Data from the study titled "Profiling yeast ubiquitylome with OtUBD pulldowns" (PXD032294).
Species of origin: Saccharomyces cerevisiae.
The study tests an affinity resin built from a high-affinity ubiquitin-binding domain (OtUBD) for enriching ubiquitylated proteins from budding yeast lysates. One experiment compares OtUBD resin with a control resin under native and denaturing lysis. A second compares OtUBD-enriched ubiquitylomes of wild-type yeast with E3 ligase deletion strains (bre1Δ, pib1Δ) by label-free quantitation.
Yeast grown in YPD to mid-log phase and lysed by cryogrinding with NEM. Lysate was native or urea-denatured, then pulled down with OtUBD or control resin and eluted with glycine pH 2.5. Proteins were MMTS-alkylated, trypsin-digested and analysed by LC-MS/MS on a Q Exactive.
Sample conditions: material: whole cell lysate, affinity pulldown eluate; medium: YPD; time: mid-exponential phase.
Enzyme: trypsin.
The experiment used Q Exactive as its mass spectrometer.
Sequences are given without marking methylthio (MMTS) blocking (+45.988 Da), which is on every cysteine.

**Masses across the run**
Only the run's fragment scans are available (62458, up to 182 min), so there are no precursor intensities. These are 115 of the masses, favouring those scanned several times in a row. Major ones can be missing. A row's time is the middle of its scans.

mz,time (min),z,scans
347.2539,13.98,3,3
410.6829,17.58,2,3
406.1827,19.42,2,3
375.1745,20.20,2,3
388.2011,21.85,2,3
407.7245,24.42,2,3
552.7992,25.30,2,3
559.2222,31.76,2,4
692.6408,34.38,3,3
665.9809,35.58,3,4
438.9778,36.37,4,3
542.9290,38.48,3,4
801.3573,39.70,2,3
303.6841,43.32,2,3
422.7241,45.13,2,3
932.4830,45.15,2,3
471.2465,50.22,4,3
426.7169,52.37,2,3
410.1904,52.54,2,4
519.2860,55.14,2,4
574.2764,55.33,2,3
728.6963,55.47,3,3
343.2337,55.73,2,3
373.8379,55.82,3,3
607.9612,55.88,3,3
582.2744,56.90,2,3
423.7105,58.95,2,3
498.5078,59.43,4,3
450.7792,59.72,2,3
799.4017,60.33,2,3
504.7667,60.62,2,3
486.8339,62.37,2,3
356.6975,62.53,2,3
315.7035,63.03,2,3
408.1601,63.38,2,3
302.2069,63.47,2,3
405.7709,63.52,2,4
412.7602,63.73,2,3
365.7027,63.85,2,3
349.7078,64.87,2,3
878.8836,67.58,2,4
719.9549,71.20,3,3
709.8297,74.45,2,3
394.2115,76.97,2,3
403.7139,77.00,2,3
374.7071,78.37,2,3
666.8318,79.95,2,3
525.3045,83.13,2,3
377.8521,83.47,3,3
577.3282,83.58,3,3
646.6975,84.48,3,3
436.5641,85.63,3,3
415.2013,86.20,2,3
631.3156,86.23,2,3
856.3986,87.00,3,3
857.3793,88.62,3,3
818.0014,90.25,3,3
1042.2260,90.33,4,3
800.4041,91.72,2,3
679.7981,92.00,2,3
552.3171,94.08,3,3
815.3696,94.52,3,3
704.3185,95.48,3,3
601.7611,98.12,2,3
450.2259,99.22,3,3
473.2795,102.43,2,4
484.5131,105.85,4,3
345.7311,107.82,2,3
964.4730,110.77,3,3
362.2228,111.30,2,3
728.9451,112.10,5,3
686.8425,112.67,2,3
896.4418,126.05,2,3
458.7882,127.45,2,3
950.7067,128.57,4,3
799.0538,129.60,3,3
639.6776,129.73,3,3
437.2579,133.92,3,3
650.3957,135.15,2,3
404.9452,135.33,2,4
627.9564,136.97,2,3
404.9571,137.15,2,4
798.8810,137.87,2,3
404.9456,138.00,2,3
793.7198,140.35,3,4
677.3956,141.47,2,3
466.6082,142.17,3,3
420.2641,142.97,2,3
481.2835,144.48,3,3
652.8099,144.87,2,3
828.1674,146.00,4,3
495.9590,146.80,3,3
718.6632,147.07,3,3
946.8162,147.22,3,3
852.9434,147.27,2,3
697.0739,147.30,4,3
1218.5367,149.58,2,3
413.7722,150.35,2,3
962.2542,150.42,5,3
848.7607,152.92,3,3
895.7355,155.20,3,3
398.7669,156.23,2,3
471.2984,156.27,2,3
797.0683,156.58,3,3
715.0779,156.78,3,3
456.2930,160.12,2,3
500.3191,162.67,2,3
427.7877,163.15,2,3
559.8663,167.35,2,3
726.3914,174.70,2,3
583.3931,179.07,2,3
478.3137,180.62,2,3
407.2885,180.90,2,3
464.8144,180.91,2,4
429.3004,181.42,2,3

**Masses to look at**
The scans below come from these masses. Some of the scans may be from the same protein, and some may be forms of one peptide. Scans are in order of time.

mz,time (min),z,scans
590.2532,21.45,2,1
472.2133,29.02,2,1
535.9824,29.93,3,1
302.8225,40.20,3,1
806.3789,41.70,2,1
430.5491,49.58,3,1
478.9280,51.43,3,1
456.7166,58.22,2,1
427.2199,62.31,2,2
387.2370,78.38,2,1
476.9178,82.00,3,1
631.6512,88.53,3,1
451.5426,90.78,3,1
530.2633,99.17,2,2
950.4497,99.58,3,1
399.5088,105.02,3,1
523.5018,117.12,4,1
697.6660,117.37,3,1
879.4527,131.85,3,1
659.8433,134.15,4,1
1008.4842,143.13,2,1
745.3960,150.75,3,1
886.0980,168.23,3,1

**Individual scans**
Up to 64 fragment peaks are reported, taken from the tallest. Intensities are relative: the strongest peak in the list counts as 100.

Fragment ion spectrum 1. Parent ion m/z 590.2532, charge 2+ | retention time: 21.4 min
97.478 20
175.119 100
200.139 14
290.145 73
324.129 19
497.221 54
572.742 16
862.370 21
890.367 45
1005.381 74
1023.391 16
Putative peptide: GEHINSTEDR + a sodium ion in place of a proton (+21.982 Da) (site open)
Confidence in the match: weak
Ion assignments:
mz,ion
175.119,y(1)
290.145,y(2)
497.221,y(8)^2
324.129,b(3)
890.367,b(8)
1005.381,b(9)
862.370,a(8)

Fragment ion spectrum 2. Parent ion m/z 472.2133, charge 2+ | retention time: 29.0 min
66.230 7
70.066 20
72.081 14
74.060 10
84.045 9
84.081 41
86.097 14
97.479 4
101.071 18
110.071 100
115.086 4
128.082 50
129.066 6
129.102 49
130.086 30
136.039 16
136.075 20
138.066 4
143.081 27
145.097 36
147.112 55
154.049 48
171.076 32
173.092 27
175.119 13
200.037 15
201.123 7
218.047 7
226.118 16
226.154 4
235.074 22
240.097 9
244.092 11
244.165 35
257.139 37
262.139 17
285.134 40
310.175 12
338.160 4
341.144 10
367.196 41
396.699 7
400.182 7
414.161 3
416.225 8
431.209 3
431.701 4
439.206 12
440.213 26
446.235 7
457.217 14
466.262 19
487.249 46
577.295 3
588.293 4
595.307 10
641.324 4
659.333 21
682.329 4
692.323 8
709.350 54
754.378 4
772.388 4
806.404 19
Putative peptide: SM[Oxidation]NEVGYK
Confidence in the match: very strong
Ion assignments:
mz,ion
147.112,y(1)
310.175,y(2)
367.196,y(3)
466.262,y(4)
595.307,y(5)
709.350,y(6)
235.074,b(2)
129.102,y(1)-18
130.086,y(1)-17
577.295,y(5)-18
692.323,y(6)-17
171.076,b(2)-64
414.161,b(4)-64
440.213,prec-64^2
400.182,internal NEVG
72.081,immonium V
84.045,immonium E-18
84.081,immonium K-17
136.075,immonium Y
Probable second peptide in the scan: HFATPQDK, 2+, precursor 472.24. Ions: y(2) 262.139, b(2) 285.134, b(4) 457.217, y(4) 487.249, y(5) 588.293, y(6) 659.333, b(6) 682.329, y(7) 806.404

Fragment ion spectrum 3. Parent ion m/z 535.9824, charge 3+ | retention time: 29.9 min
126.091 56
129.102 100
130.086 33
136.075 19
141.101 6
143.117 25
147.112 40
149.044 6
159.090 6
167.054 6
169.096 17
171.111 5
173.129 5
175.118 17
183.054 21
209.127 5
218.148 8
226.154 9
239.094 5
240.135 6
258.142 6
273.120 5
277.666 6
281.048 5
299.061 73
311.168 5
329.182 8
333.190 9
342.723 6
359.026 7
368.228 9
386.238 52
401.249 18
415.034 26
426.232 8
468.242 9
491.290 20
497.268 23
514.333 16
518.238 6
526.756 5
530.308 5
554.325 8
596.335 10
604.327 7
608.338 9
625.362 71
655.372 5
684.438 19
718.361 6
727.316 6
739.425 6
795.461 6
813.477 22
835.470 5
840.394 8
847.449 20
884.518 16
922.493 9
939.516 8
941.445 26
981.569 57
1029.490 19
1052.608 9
Putative peptide: KSLNKINNLYASLK
Confidence in the match: weak
Ion assignments:
mz,ion
147.112,y(1)
922.493,y(8)
739.425,y(13)^2
684.438,b(6)
342.723,b(6)^2
129.102,y(1)-18
130.086,y(1)-17
426.232,b(4)-17
554.325,b(5)-17
277.666,b(5)-17^2
530.308,prec-17^3
136.075,immonium Y

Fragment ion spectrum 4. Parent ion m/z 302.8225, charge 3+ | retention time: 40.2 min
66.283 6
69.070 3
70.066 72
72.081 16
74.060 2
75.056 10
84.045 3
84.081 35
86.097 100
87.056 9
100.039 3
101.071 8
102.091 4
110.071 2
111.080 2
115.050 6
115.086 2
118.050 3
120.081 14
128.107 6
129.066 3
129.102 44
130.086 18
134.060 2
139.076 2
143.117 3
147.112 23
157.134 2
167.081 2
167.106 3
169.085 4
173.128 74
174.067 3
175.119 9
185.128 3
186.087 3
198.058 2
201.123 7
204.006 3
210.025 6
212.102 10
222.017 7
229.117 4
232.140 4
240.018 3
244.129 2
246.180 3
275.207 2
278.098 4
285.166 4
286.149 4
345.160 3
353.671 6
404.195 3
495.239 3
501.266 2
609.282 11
Putative peptide: SIPNACKK
Confidence in the match: strong
Ion assignments:
mz,ion
147.112,y(1)
74.060,y(1)^2
275.207,y(2)
495.239,y(4)
609.282,y(5)
353.671,y(6)^2
201.123,b(2)
129.102,y(1)-18
130.086,y(1)-17
345.160,y(6)-17^2
173.128,a(2)
186.087,internal NA
212.102,internal PN
278.098,internal CK
70.066,immonium P
84.081,immonium K-17
86.097,immonium L/I
87.056,immonium N

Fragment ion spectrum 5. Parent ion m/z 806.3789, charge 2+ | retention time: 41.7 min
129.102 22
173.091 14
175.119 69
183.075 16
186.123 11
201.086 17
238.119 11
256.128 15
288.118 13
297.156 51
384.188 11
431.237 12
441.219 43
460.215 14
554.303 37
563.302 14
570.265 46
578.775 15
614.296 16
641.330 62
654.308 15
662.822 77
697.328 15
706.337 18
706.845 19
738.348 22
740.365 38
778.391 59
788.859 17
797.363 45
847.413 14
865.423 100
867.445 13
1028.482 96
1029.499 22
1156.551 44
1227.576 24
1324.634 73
Putative peptide: EASPAQYSHSLHER
Confidence in the match: very strong
Ion assignments:
mz,ion
175.119,y(1)
441.219,y(3)
554.303,y(4)
641.330,y(5)
778.391,y(6)
865.423,y(7)
1028.482,y(8)
1156.551,y(9)
578.775,y(9)^2
1227.576,y(10)
614.296,y(10)^2
1324.634,y(11)
662.822,y(11)^2
706.337,y(12)^2
201.086,b(2)
288.118,b(3)
847.413,y(7)-18
570.265,y(9)-17^2
654.308,y(11)-17^2
697.328,y(12)-18^2
183.075,b(2)-18
173.091,a(2)
797.363,prec-18^2
238.119,internal ASP-18
256.128,internal ASP
297.156,internal PAQ
384.188,internal SPAQ
460.215,internal PAQY
706.845,y(12)^2 M+1

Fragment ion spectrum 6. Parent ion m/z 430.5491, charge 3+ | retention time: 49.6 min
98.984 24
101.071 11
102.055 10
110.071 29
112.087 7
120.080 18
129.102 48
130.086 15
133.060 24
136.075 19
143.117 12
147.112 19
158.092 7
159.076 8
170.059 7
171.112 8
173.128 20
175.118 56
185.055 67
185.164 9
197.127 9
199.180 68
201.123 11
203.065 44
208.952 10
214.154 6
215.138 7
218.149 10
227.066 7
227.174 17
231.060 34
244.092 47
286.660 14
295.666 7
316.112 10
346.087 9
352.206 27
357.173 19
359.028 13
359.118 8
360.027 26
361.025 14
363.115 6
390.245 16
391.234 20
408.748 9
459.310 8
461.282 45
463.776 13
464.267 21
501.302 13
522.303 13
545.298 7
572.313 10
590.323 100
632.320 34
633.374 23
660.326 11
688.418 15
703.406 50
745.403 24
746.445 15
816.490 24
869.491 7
Putative peptide: DDDQLIEASKR
Confidence in the match: very strong
Ion assignments:
mz,ion
175.118,y(1)
390.245,y(3)
461.282,y(4)
590.323,y(5)
295.666,y(5)^2
703.406,y(6)
352.206,y(6)^2
816.490,y(7)
408.748,y(7)^2
231.060,b(2)
346.087,b(3)
158.092,y(1)-17
572.313,y(5)-18
286.660,y(5)-18^2
463.776,y(8)-18^2
464.267,y(8)-17^2
203.065,a(2)
357.173,internal DQL
359.118,internal DDQ
101.071,immonium Q
102.055,immonium E
112.087,immonium R-17

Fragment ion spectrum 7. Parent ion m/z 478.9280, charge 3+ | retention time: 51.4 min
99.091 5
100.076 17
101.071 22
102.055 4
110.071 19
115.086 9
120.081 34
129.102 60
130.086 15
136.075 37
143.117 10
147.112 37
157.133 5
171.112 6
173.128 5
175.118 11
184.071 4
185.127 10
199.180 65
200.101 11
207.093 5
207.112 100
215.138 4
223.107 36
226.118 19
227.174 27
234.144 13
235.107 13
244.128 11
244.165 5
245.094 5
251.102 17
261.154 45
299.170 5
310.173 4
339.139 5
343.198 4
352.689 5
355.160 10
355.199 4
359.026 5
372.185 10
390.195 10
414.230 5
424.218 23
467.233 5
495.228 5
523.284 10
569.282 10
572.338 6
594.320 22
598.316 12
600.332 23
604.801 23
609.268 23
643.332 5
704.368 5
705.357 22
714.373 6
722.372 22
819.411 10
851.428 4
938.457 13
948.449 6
Putative peptide: ILAAQSHNPIENK
Confidence in the match: very strong
Ion assignments:
mz,ion
147.112,y(1)
261.154,y(2)
390.195,y(3)
600.332,y(5)
714.373,y(6)
851.428,y(7)
938.457,y(8)
569.282,y(10)^2
604.801,y(11)^2
227.174,b(2)
523.284,b(10)^2
129.102,y(1)-18
130.086,y(1)-17
244.128,y(2)-17
372.185,y(3)-18
704.368,b(7)-17
352.689,b(7)-17^2
199.180,a(2)
339.139,internal SHN
101.071,immonium Q
102.055,immonium E
110.071,immonium H

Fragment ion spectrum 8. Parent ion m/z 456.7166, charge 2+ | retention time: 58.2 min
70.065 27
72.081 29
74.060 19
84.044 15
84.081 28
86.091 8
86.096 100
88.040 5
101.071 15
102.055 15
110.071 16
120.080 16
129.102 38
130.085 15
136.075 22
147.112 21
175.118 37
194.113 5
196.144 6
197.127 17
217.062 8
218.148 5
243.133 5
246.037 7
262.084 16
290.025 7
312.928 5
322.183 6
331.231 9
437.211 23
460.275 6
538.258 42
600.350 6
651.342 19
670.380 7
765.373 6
Putative peptide: M[Oxidation]NLTFDR
Confidence in the match: very strong
Ion assignments:
mz,ion
175.118,y(1)
437.211,y(3)
538.258,y(4)
651.342,y(5)
262.084,b(2)
74.060,immonium T
86.096,immonium L/I
88.040,immonium D
120.080,immonium F

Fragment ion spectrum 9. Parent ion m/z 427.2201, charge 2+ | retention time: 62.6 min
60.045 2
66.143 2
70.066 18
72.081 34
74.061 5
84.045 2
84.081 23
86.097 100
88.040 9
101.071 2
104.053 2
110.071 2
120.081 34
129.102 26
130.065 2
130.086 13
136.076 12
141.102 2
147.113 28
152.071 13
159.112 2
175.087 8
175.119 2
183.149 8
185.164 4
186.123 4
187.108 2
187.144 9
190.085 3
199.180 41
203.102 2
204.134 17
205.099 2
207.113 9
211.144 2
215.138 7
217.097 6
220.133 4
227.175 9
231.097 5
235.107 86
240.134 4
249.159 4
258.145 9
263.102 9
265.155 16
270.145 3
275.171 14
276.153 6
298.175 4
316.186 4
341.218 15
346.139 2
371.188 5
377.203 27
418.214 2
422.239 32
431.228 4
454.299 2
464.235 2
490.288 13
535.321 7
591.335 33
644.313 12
Putative peptide: DFTITEK
Confidence in the match: very strong
Ion assignments:
mz,ion
147.113,y(1)
276.153,y(2)
377.203,y(3)
490.288,y(4)
591.335,y(5)
263.102,b(2)
129.102,y(1)-18
130.086,y(1)-17
258.145,y(2)-18
346.139,b(3)-18
88.040,a(1)
235.107,a(2)
418.214,prec-18^2
187.144,internal TI-28
203.102,internal TE-28
215.138,internal TI
231.097,internal TE
298.175,internal TIT-18
316.186,internal TIT
74.061,immonium T
84.045,immonium E-18
84.081,immonium K-17
86.097,immonium L/I
120.081,immonium F

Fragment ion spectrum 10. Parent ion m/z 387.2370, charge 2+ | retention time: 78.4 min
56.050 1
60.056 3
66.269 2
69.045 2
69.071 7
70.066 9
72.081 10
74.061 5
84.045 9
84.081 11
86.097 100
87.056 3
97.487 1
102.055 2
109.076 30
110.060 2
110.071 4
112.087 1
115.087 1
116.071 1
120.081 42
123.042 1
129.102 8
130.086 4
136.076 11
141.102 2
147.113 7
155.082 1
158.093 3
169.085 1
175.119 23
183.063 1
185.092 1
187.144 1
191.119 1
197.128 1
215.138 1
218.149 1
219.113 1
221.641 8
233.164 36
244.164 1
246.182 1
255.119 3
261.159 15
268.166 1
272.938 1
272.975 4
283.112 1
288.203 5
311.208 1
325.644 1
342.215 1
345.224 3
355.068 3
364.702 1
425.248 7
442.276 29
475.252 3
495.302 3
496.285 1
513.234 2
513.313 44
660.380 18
Putative peptide: IFAPGLR
Confidence in the match: very strong
Ion assignments:
mz,ion
175.119,y(1)
288.203,y(2)
345.224,y(3)
442.276,y(4)
221.641,y(4)^2
513.313,y(5)
660.380,y(6)
261.159,b(2)
158.093,y(1)-17
425.248,y(4)-17
496.285,y(5)-17
233.164,a(2)
155.082,internal PG
191.119,internal FA-28
219.113,internal FA
268.166,internal PGL
70.066,immonium P
86.097,immonium L/I
112.087,immonium R-17
120.081,immonium F

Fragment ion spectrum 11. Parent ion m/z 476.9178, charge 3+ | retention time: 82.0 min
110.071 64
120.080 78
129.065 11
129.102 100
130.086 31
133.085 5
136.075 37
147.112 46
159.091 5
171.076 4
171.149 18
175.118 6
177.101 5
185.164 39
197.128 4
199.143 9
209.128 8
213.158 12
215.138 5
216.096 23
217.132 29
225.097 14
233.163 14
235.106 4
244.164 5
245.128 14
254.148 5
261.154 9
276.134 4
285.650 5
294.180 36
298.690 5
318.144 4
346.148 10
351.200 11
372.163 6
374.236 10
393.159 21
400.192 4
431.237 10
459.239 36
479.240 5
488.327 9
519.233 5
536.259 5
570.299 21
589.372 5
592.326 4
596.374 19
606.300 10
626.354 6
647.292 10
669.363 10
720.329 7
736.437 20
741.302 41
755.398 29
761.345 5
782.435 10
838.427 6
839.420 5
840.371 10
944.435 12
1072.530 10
Putative peptide: HSFFQLVHQGTK
Confidence in the match: very strong
Ion assignments:
mz,ion
147.112,y(1)
570.299,y(5)
285.650,y(5)^2
669.363,y(6)
225.097,b(2)
372.163,b(3)
519.233,b(4)
647.292,b(5)
129.102,y(1)-18
130.086,y(1)-17
110.071,immonium H
120.080,immonium F

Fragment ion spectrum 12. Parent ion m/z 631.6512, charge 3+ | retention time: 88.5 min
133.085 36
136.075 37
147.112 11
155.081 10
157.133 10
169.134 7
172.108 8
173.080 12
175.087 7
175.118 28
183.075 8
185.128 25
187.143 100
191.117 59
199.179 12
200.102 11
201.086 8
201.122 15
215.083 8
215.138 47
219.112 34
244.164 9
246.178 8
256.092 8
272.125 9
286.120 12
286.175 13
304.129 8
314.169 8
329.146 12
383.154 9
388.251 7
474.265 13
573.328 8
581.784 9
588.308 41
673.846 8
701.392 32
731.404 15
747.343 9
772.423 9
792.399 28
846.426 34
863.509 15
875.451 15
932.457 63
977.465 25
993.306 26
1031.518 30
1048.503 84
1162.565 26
Putative peptide: FAQAEALMVGKDEEQVK
Confidence in the match: very strong
Ion assignments:
mz,ion
147.112,y(1)
246.178,y(2)
747.343,y(6)
875.451,y(7)
932.457,y(8)
1031.518,y(9)
1162.565,y(10)
581.784,y(10)^2
673.846,y(12)^2
219.112,b(2)
191.117,a(2)
314.169,internal EAL

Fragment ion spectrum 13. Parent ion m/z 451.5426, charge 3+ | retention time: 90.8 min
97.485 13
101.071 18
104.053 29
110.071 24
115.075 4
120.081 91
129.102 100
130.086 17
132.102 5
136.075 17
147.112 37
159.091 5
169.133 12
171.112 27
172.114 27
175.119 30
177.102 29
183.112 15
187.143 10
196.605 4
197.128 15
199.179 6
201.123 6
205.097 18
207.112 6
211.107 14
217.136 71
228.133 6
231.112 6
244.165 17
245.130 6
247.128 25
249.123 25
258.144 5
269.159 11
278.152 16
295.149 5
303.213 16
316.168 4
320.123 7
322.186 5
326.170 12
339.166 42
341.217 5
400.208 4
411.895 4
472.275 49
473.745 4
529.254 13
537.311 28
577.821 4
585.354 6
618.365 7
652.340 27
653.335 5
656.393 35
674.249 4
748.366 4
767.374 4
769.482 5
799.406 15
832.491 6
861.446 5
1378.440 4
Putative peptide: CKEFFDSFKR
Confidence in the match: very strong
Ion assignments:
mz,ion
175.119,y(1)
303.213,y(2)
537.311,y(4)
269.159,y(4)^2
652.340,y(5)
799.406,y(6)
400.208,y(6)^2
473.745,y(7)^2
529.254,y(8)-18^2
120.081,immonium F

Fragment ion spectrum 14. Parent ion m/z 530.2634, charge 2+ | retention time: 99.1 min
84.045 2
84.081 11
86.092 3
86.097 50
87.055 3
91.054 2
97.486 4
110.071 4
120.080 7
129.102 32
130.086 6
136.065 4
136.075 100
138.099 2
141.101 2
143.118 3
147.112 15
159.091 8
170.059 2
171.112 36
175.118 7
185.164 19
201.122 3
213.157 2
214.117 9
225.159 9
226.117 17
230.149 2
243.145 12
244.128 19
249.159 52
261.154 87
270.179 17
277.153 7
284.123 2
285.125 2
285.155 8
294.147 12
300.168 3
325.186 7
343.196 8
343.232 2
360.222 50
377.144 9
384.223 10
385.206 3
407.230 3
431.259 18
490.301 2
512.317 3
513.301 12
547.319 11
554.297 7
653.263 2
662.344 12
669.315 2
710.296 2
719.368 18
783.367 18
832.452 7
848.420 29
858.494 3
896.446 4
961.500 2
Putative peptide: YLNDFLM[Oxidation]K
Confidence in the match: very strong
Ion assignments:
mz,ion
147.112,y(1)
294.147,y(2)
407.230,y(3)
554.297,y(4)
783.367,y(6)
896.446,y(7)
277.153,b(2)
129.102,y(1)-18
130.086,y(1)-17
230.149,y(2)-64
343.232,y(3)-64
490.301,y(4)-64
719.368,y(6)-64
832.452,y(7)-64
249.159,a(2)
377.144,internal NDF
84.081,immonium K-17
86.097,immonium L/I
87.055,immonium N
120.080,immonium F
136.075,immonium Y

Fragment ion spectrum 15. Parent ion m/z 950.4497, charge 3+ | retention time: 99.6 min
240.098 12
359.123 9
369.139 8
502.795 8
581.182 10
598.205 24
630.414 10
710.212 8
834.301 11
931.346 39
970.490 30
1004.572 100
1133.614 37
Putative peptide: EQENDEETAEKAENVEPNYGITVIK
Confidence in the match: weak
Ion assignments:
mz,ion
630.414,y(6)
1004.572,y(9)
502.795,y(9)^2
1133.614,y(10)
240.098,b(2)-18
369.139,b(3)-18
598.205,b(5)-18
359.123,internal END

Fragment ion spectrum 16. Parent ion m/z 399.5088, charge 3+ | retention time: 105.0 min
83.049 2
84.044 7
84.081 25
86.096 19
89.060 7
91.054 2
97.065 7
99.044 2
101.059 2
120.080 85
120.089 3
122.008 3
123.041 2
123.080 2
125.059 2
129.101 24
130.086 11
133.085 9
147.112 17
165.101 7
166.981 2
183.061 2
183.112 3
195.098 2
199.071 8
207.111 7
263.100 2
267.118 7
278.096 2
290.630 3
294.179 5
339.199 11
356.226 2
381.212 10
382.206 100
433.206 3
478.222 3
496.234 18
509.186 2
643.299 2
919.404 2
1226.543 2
Relative to scan 13, the neutral mass is about 156.10 Da lighter. Shifted by that mass: that scan's y(2) to 147.112 (y(1) here), y(4) to 381.212 (y(3) here), y(5) to 496.234 (y(4) here), y(6) to 643.299 (y(5) here).
Putative peptide: CKEFFDSFK
Confidence in the match: very strong
Ion assignments:
mz,ion
147.112,y(1)
294.179,y(2)
381.212,y(3)
496.234,y(4)
643.299,y(5)
919.404,y(7)
278.096,b(2)
129.101,y(1)-18
130.086,y(1)-17
478.222,y(4)-18
122.008,a(1)
84.044,immonium E-18
84.081,immonium K-17
120.080,immonium F

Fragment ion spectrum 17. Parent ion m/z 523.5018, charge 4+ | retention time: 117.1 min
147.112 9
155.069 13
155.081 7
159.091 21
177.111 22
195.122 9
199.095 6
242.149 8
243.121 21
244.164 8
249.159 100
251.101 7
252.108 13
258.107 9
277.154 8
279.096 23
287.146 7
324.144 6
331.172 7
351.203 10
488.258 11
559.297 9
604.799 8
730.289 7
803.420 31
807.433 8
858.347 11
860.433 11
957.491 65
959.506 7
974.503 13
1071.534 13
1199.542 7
Putative peptide: YIGAEYWHNPGPFAHGFK
Confidence in the match: very strong
Ion assignments:
mz,ion
147.112,y(1)
351.203,y(3)
488.258,y(4)
559.297,y(5)
803.420,y(7)
860.433,y(8)
957.491,y(9)
1071.534,y(10)
604.799,y(11)^2
277.154,b(2)
249.159,a(2)
155.081,internal PG
242.149,internal IGA
252.108,internal HN
258.107,internal GAE
324.144,internal WH
159.091,immonium W

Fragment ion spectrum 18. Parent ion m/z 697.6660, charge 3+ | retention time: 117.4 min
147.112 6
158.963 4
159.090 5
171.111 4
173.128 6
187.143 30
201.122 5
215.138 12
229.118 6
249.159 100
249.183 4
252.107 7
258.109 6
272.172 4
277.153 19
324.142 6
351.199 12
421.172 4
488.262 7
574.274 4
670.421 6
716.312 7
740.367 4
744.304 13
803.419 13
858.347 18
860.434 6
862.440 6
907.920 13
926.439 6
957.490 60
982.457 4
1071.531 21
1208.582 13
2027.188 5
The same neutral mass as scan 17, at another charge and at about the same time. Recurring here: that scan's b(2), y(1), y(3), y(4), y(7), y(8), y(9) and y(10).
Putative peptide: YIGAEYWHNPGPFAHGFK
Confidence in the match: very strong
Ion assignments:
mz,ion
147.112,y(1)
351.199,y(3)
488.262,y(4)
803.419,y(7)
860.434,y(8)
957.490,y(9)
1071.531,y(10)
1208.582,y(11)
907.920,y(16)^2
277.153,b(2)
249.159,a(2)
171.111,internal IG
252.107,internal HN
258.109,internal GAE
324.142,internal WH
421.172,internal GAEY
159.090,immonium W

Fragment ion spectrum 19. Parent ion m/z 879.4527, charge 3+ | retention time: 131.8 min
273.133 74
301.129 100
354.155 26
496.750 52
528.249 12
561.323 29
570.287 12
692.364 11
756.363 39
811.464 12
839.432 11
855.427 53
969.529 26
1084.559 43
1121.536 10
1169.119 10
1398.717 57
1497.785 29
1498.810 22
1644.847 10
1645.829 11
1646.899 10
Putative peptide: HYAGVLDVHFVSNIDGTHIAETLK
Confidence in the match: strong
Ion assignments:
mz,ion
561.323,y(5)
811.464,y(7)
969.529,y(9)
1084.559,y(10)
1398.717,y(13)
1497.785,y(14)
1644.847,y(15)
301.129,b(2)
528.249,b(5)
756.363,b(7)
855.427,b(8)
496.750,b(9)^2
570.287,b(10)^2
354.155,b(3)-18
273.133,a(2)

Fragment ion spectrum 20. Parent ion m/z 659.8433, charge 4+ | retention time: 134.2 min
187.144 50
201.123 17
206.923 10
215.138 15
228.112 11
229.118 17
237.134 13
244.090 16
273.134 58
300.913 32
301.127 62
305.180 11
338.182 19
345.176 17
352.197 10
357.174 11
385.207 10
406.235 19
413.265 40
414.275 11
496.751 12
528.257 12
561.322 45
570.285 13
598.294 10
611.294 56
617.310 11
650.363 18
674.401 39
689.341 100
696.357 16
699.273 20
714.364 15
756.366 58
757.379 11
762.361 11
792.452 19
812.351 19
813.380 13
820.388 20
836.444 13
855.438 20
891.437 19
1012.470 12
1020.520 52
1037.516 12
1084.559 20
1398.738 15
Same neutral mass as scan 19, at another charge, but 2 min later. Shared peaks include that scan's b(5), b(7), b(8), b(9)^2, b(10)^2, y(5), y(10) and y(13).
Putative peptide: HYAGVLDVHFVSNIDGTHIAETLK
Confidence in the match: strong
Ion assignments:
mz,ion
561.322,y(5)
674.401,y(6)
406.235,y(7)^2
1084.559,y(10)
1398.738,y(13)
301.127,b(2)
528.257,b(5)
756.366,b(7)
855.438,b(8)
496.751,b(9)^2
570.285,b(10)^2
237.134,y(4)-17^2
273.134,a(2)
352.197,internal THI
385.207,internal GVLD
Probable second peptide in the scan: IDLGDTVPGFAAMPESAASK, 3+, precursor 659.66. Ions: b(2) 229.118, y(3) 305.180, y(7) 689.341, b(7) 714.364, y(8) 820.388

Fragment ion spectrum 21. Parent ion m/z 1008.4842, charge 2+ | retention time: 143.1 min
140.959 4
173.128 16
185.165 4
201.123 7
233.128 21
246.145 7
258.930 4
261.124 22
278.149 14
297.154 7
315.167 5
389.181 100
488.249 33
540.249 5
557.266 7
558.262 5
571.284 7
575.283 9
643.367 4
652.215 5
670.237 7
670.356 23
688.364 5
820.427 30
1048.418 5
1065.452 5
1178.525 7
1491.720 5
Putative peptide: unassigned

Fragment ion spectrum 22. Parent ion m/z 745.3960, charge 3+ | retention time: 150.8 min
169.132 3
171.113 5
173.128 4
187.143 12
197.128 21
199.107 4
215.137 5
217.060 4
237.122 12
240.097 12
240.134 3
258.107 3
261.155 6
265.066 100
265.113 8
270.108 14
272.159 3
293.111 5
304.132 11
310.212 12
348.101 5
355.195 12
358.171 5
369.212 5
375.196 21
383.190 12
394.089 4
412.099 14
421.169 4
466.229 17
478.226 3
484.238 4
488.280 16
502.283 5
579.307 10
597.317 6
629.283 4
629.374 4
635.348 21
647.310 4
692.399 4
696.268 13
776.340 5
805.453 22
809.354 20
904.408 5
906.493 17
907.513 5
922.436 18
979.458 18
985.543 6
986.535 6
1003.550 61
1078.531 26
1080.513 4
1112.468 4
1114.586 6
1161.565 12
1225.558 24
Putative peptide: unidentified

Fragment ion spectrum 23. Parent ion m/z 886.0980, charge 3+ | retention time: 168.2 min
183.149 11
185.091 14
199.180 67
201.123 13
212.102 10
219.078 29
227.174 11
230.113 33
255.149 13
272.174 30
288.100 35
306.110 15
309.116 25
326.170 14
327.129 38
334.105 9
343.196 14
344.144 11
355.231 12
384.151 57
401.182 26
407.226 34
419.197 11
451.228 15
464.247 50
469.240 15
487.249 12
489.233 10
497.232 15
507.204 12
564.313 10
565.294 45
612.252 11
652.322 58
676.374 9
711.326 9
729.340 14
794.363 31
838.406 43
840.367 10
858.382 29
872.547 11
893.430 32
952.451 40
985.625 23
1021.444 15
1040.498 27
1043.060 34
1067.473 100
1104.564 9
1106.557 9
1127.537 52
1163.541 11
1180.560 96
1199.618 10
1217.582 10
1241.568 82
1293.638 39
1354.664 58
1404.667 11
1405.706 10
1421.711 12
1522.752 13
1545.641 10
Putative peptide: ESQGIDVEYLTQLLDNWSTGPYK
Confidence in the match: very strong
Ion assignments:
mz,ion
407.226,y(3)
464.247,y(4)
565.294,y(5)
652.322,y(6)
838.406,y(7)
952.451,y(8)
1067.473,y(9)
1180.560,y(10)
1293.638,y(11)
1421.711,y(12)
1522.752,y(13)
729.340,b(7)
858.382,b(8)
1021.444,b(9)
1163.541,y(10)-17
1404.667,y(12)-17
327.129,b(3)-18
384.151,b(4)-18
497.232,b(5)-18
612.252,b(6)-18
711.326,b(7)-18
840.367,b(8)-18
1217.582,b(11)-18
199.180,internal LL-28
212.102,internal TQ-18
227.174,internal LL
230.113,internal TQ
343.196,internal LTQ
344.144,internal DVE
355.231,internal QLL
507.204,internal DVEY

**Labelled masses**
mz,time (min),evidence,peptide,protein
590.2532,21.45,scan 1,"GEHINSTEDR plus a sodium ion in place of a proton (+21.982 Da), site not determined (only a guess)","PGI1, if the peptide is right"
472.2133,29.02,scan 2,SM[Oxidation]NEVGYK,TAT1
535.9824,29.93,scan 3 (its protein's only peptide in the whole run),KSLNKINNLYASLK (uncertain),"PCF11, if the peptide is right (rests on one peptide)"
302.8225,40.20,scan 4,SIPNACKK,TAT1
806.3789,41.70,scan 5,EASPAQYSHSLHER,TAT1
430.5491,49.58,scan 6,DDDQLIEASKR,ARO9
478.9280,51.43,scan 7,ILAAQSHNPIENK,PGI1
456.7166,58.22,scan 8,M[Oxidation]NLTFDR,ARO9
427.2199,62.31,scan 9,DFTITEK,TAT1
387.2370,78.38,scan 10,IFAPGLR,ARO9
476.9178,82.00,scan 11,HSFFQLVHQGTK,PGI1
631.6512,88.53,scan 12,FAQAEALMVGKDEEQVK,PGI1
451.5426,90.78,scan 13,CKEFFDSFKR,TAT1
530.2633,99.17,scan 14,YLNDFLM[Oxidation]K,ARO9
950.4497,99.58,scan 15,EQENDEETAEKAENVEPNYGITVIK (uncertain),"GEA1, if the peptide is right"
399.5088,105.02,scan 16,CKEFFDSFK,TAT1
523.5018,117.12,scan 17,YIGAEYWHNPGPFAHGFK,TAT1
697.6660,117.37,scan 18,YIGAEYWHNPGPFAHGFK,TAT1
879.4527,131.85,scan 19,HYAGVLDVHFVSNIDGTHIAETLK,PGI1
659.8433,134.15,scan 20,HYAGVLDVHFVSNIDGTHIAETLK,PGI1
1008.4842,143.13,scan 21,unknown,-
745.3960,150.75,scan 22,unknown,-
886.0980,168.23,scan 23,ESQGIDVEYLTQLLDNWSTGPYK,ARO9

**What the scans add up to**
- Scans 2, 4, 5, 9, 13, 16, 17 and 18: 7 peptides of Valine/tyrosine/tryptophan amino-acid permease 1 (TAT1, P38085). These scans cover residues 11-24, 33-39, 63-72, 264-281, 313-320 and 483-490 of its 619 residues.
- Scans 6, 8, 10, 14 and 23: 5 peptides of Aromatic amino acid aminotransferase 2 (ARO9, P38840). These scans cover residues 187-216, 291-298, 318-324 and 489-499 of its 513 residues.
- Scans 7, 11, 12, 19 and 20: 4 peptides of Glucose-6-phosphate isomerase (PGI1, P12709). These scans cover residues 182-205, 398-409, 416-428 and 439-455 of its 554 residues. Scan 1 may belong here too.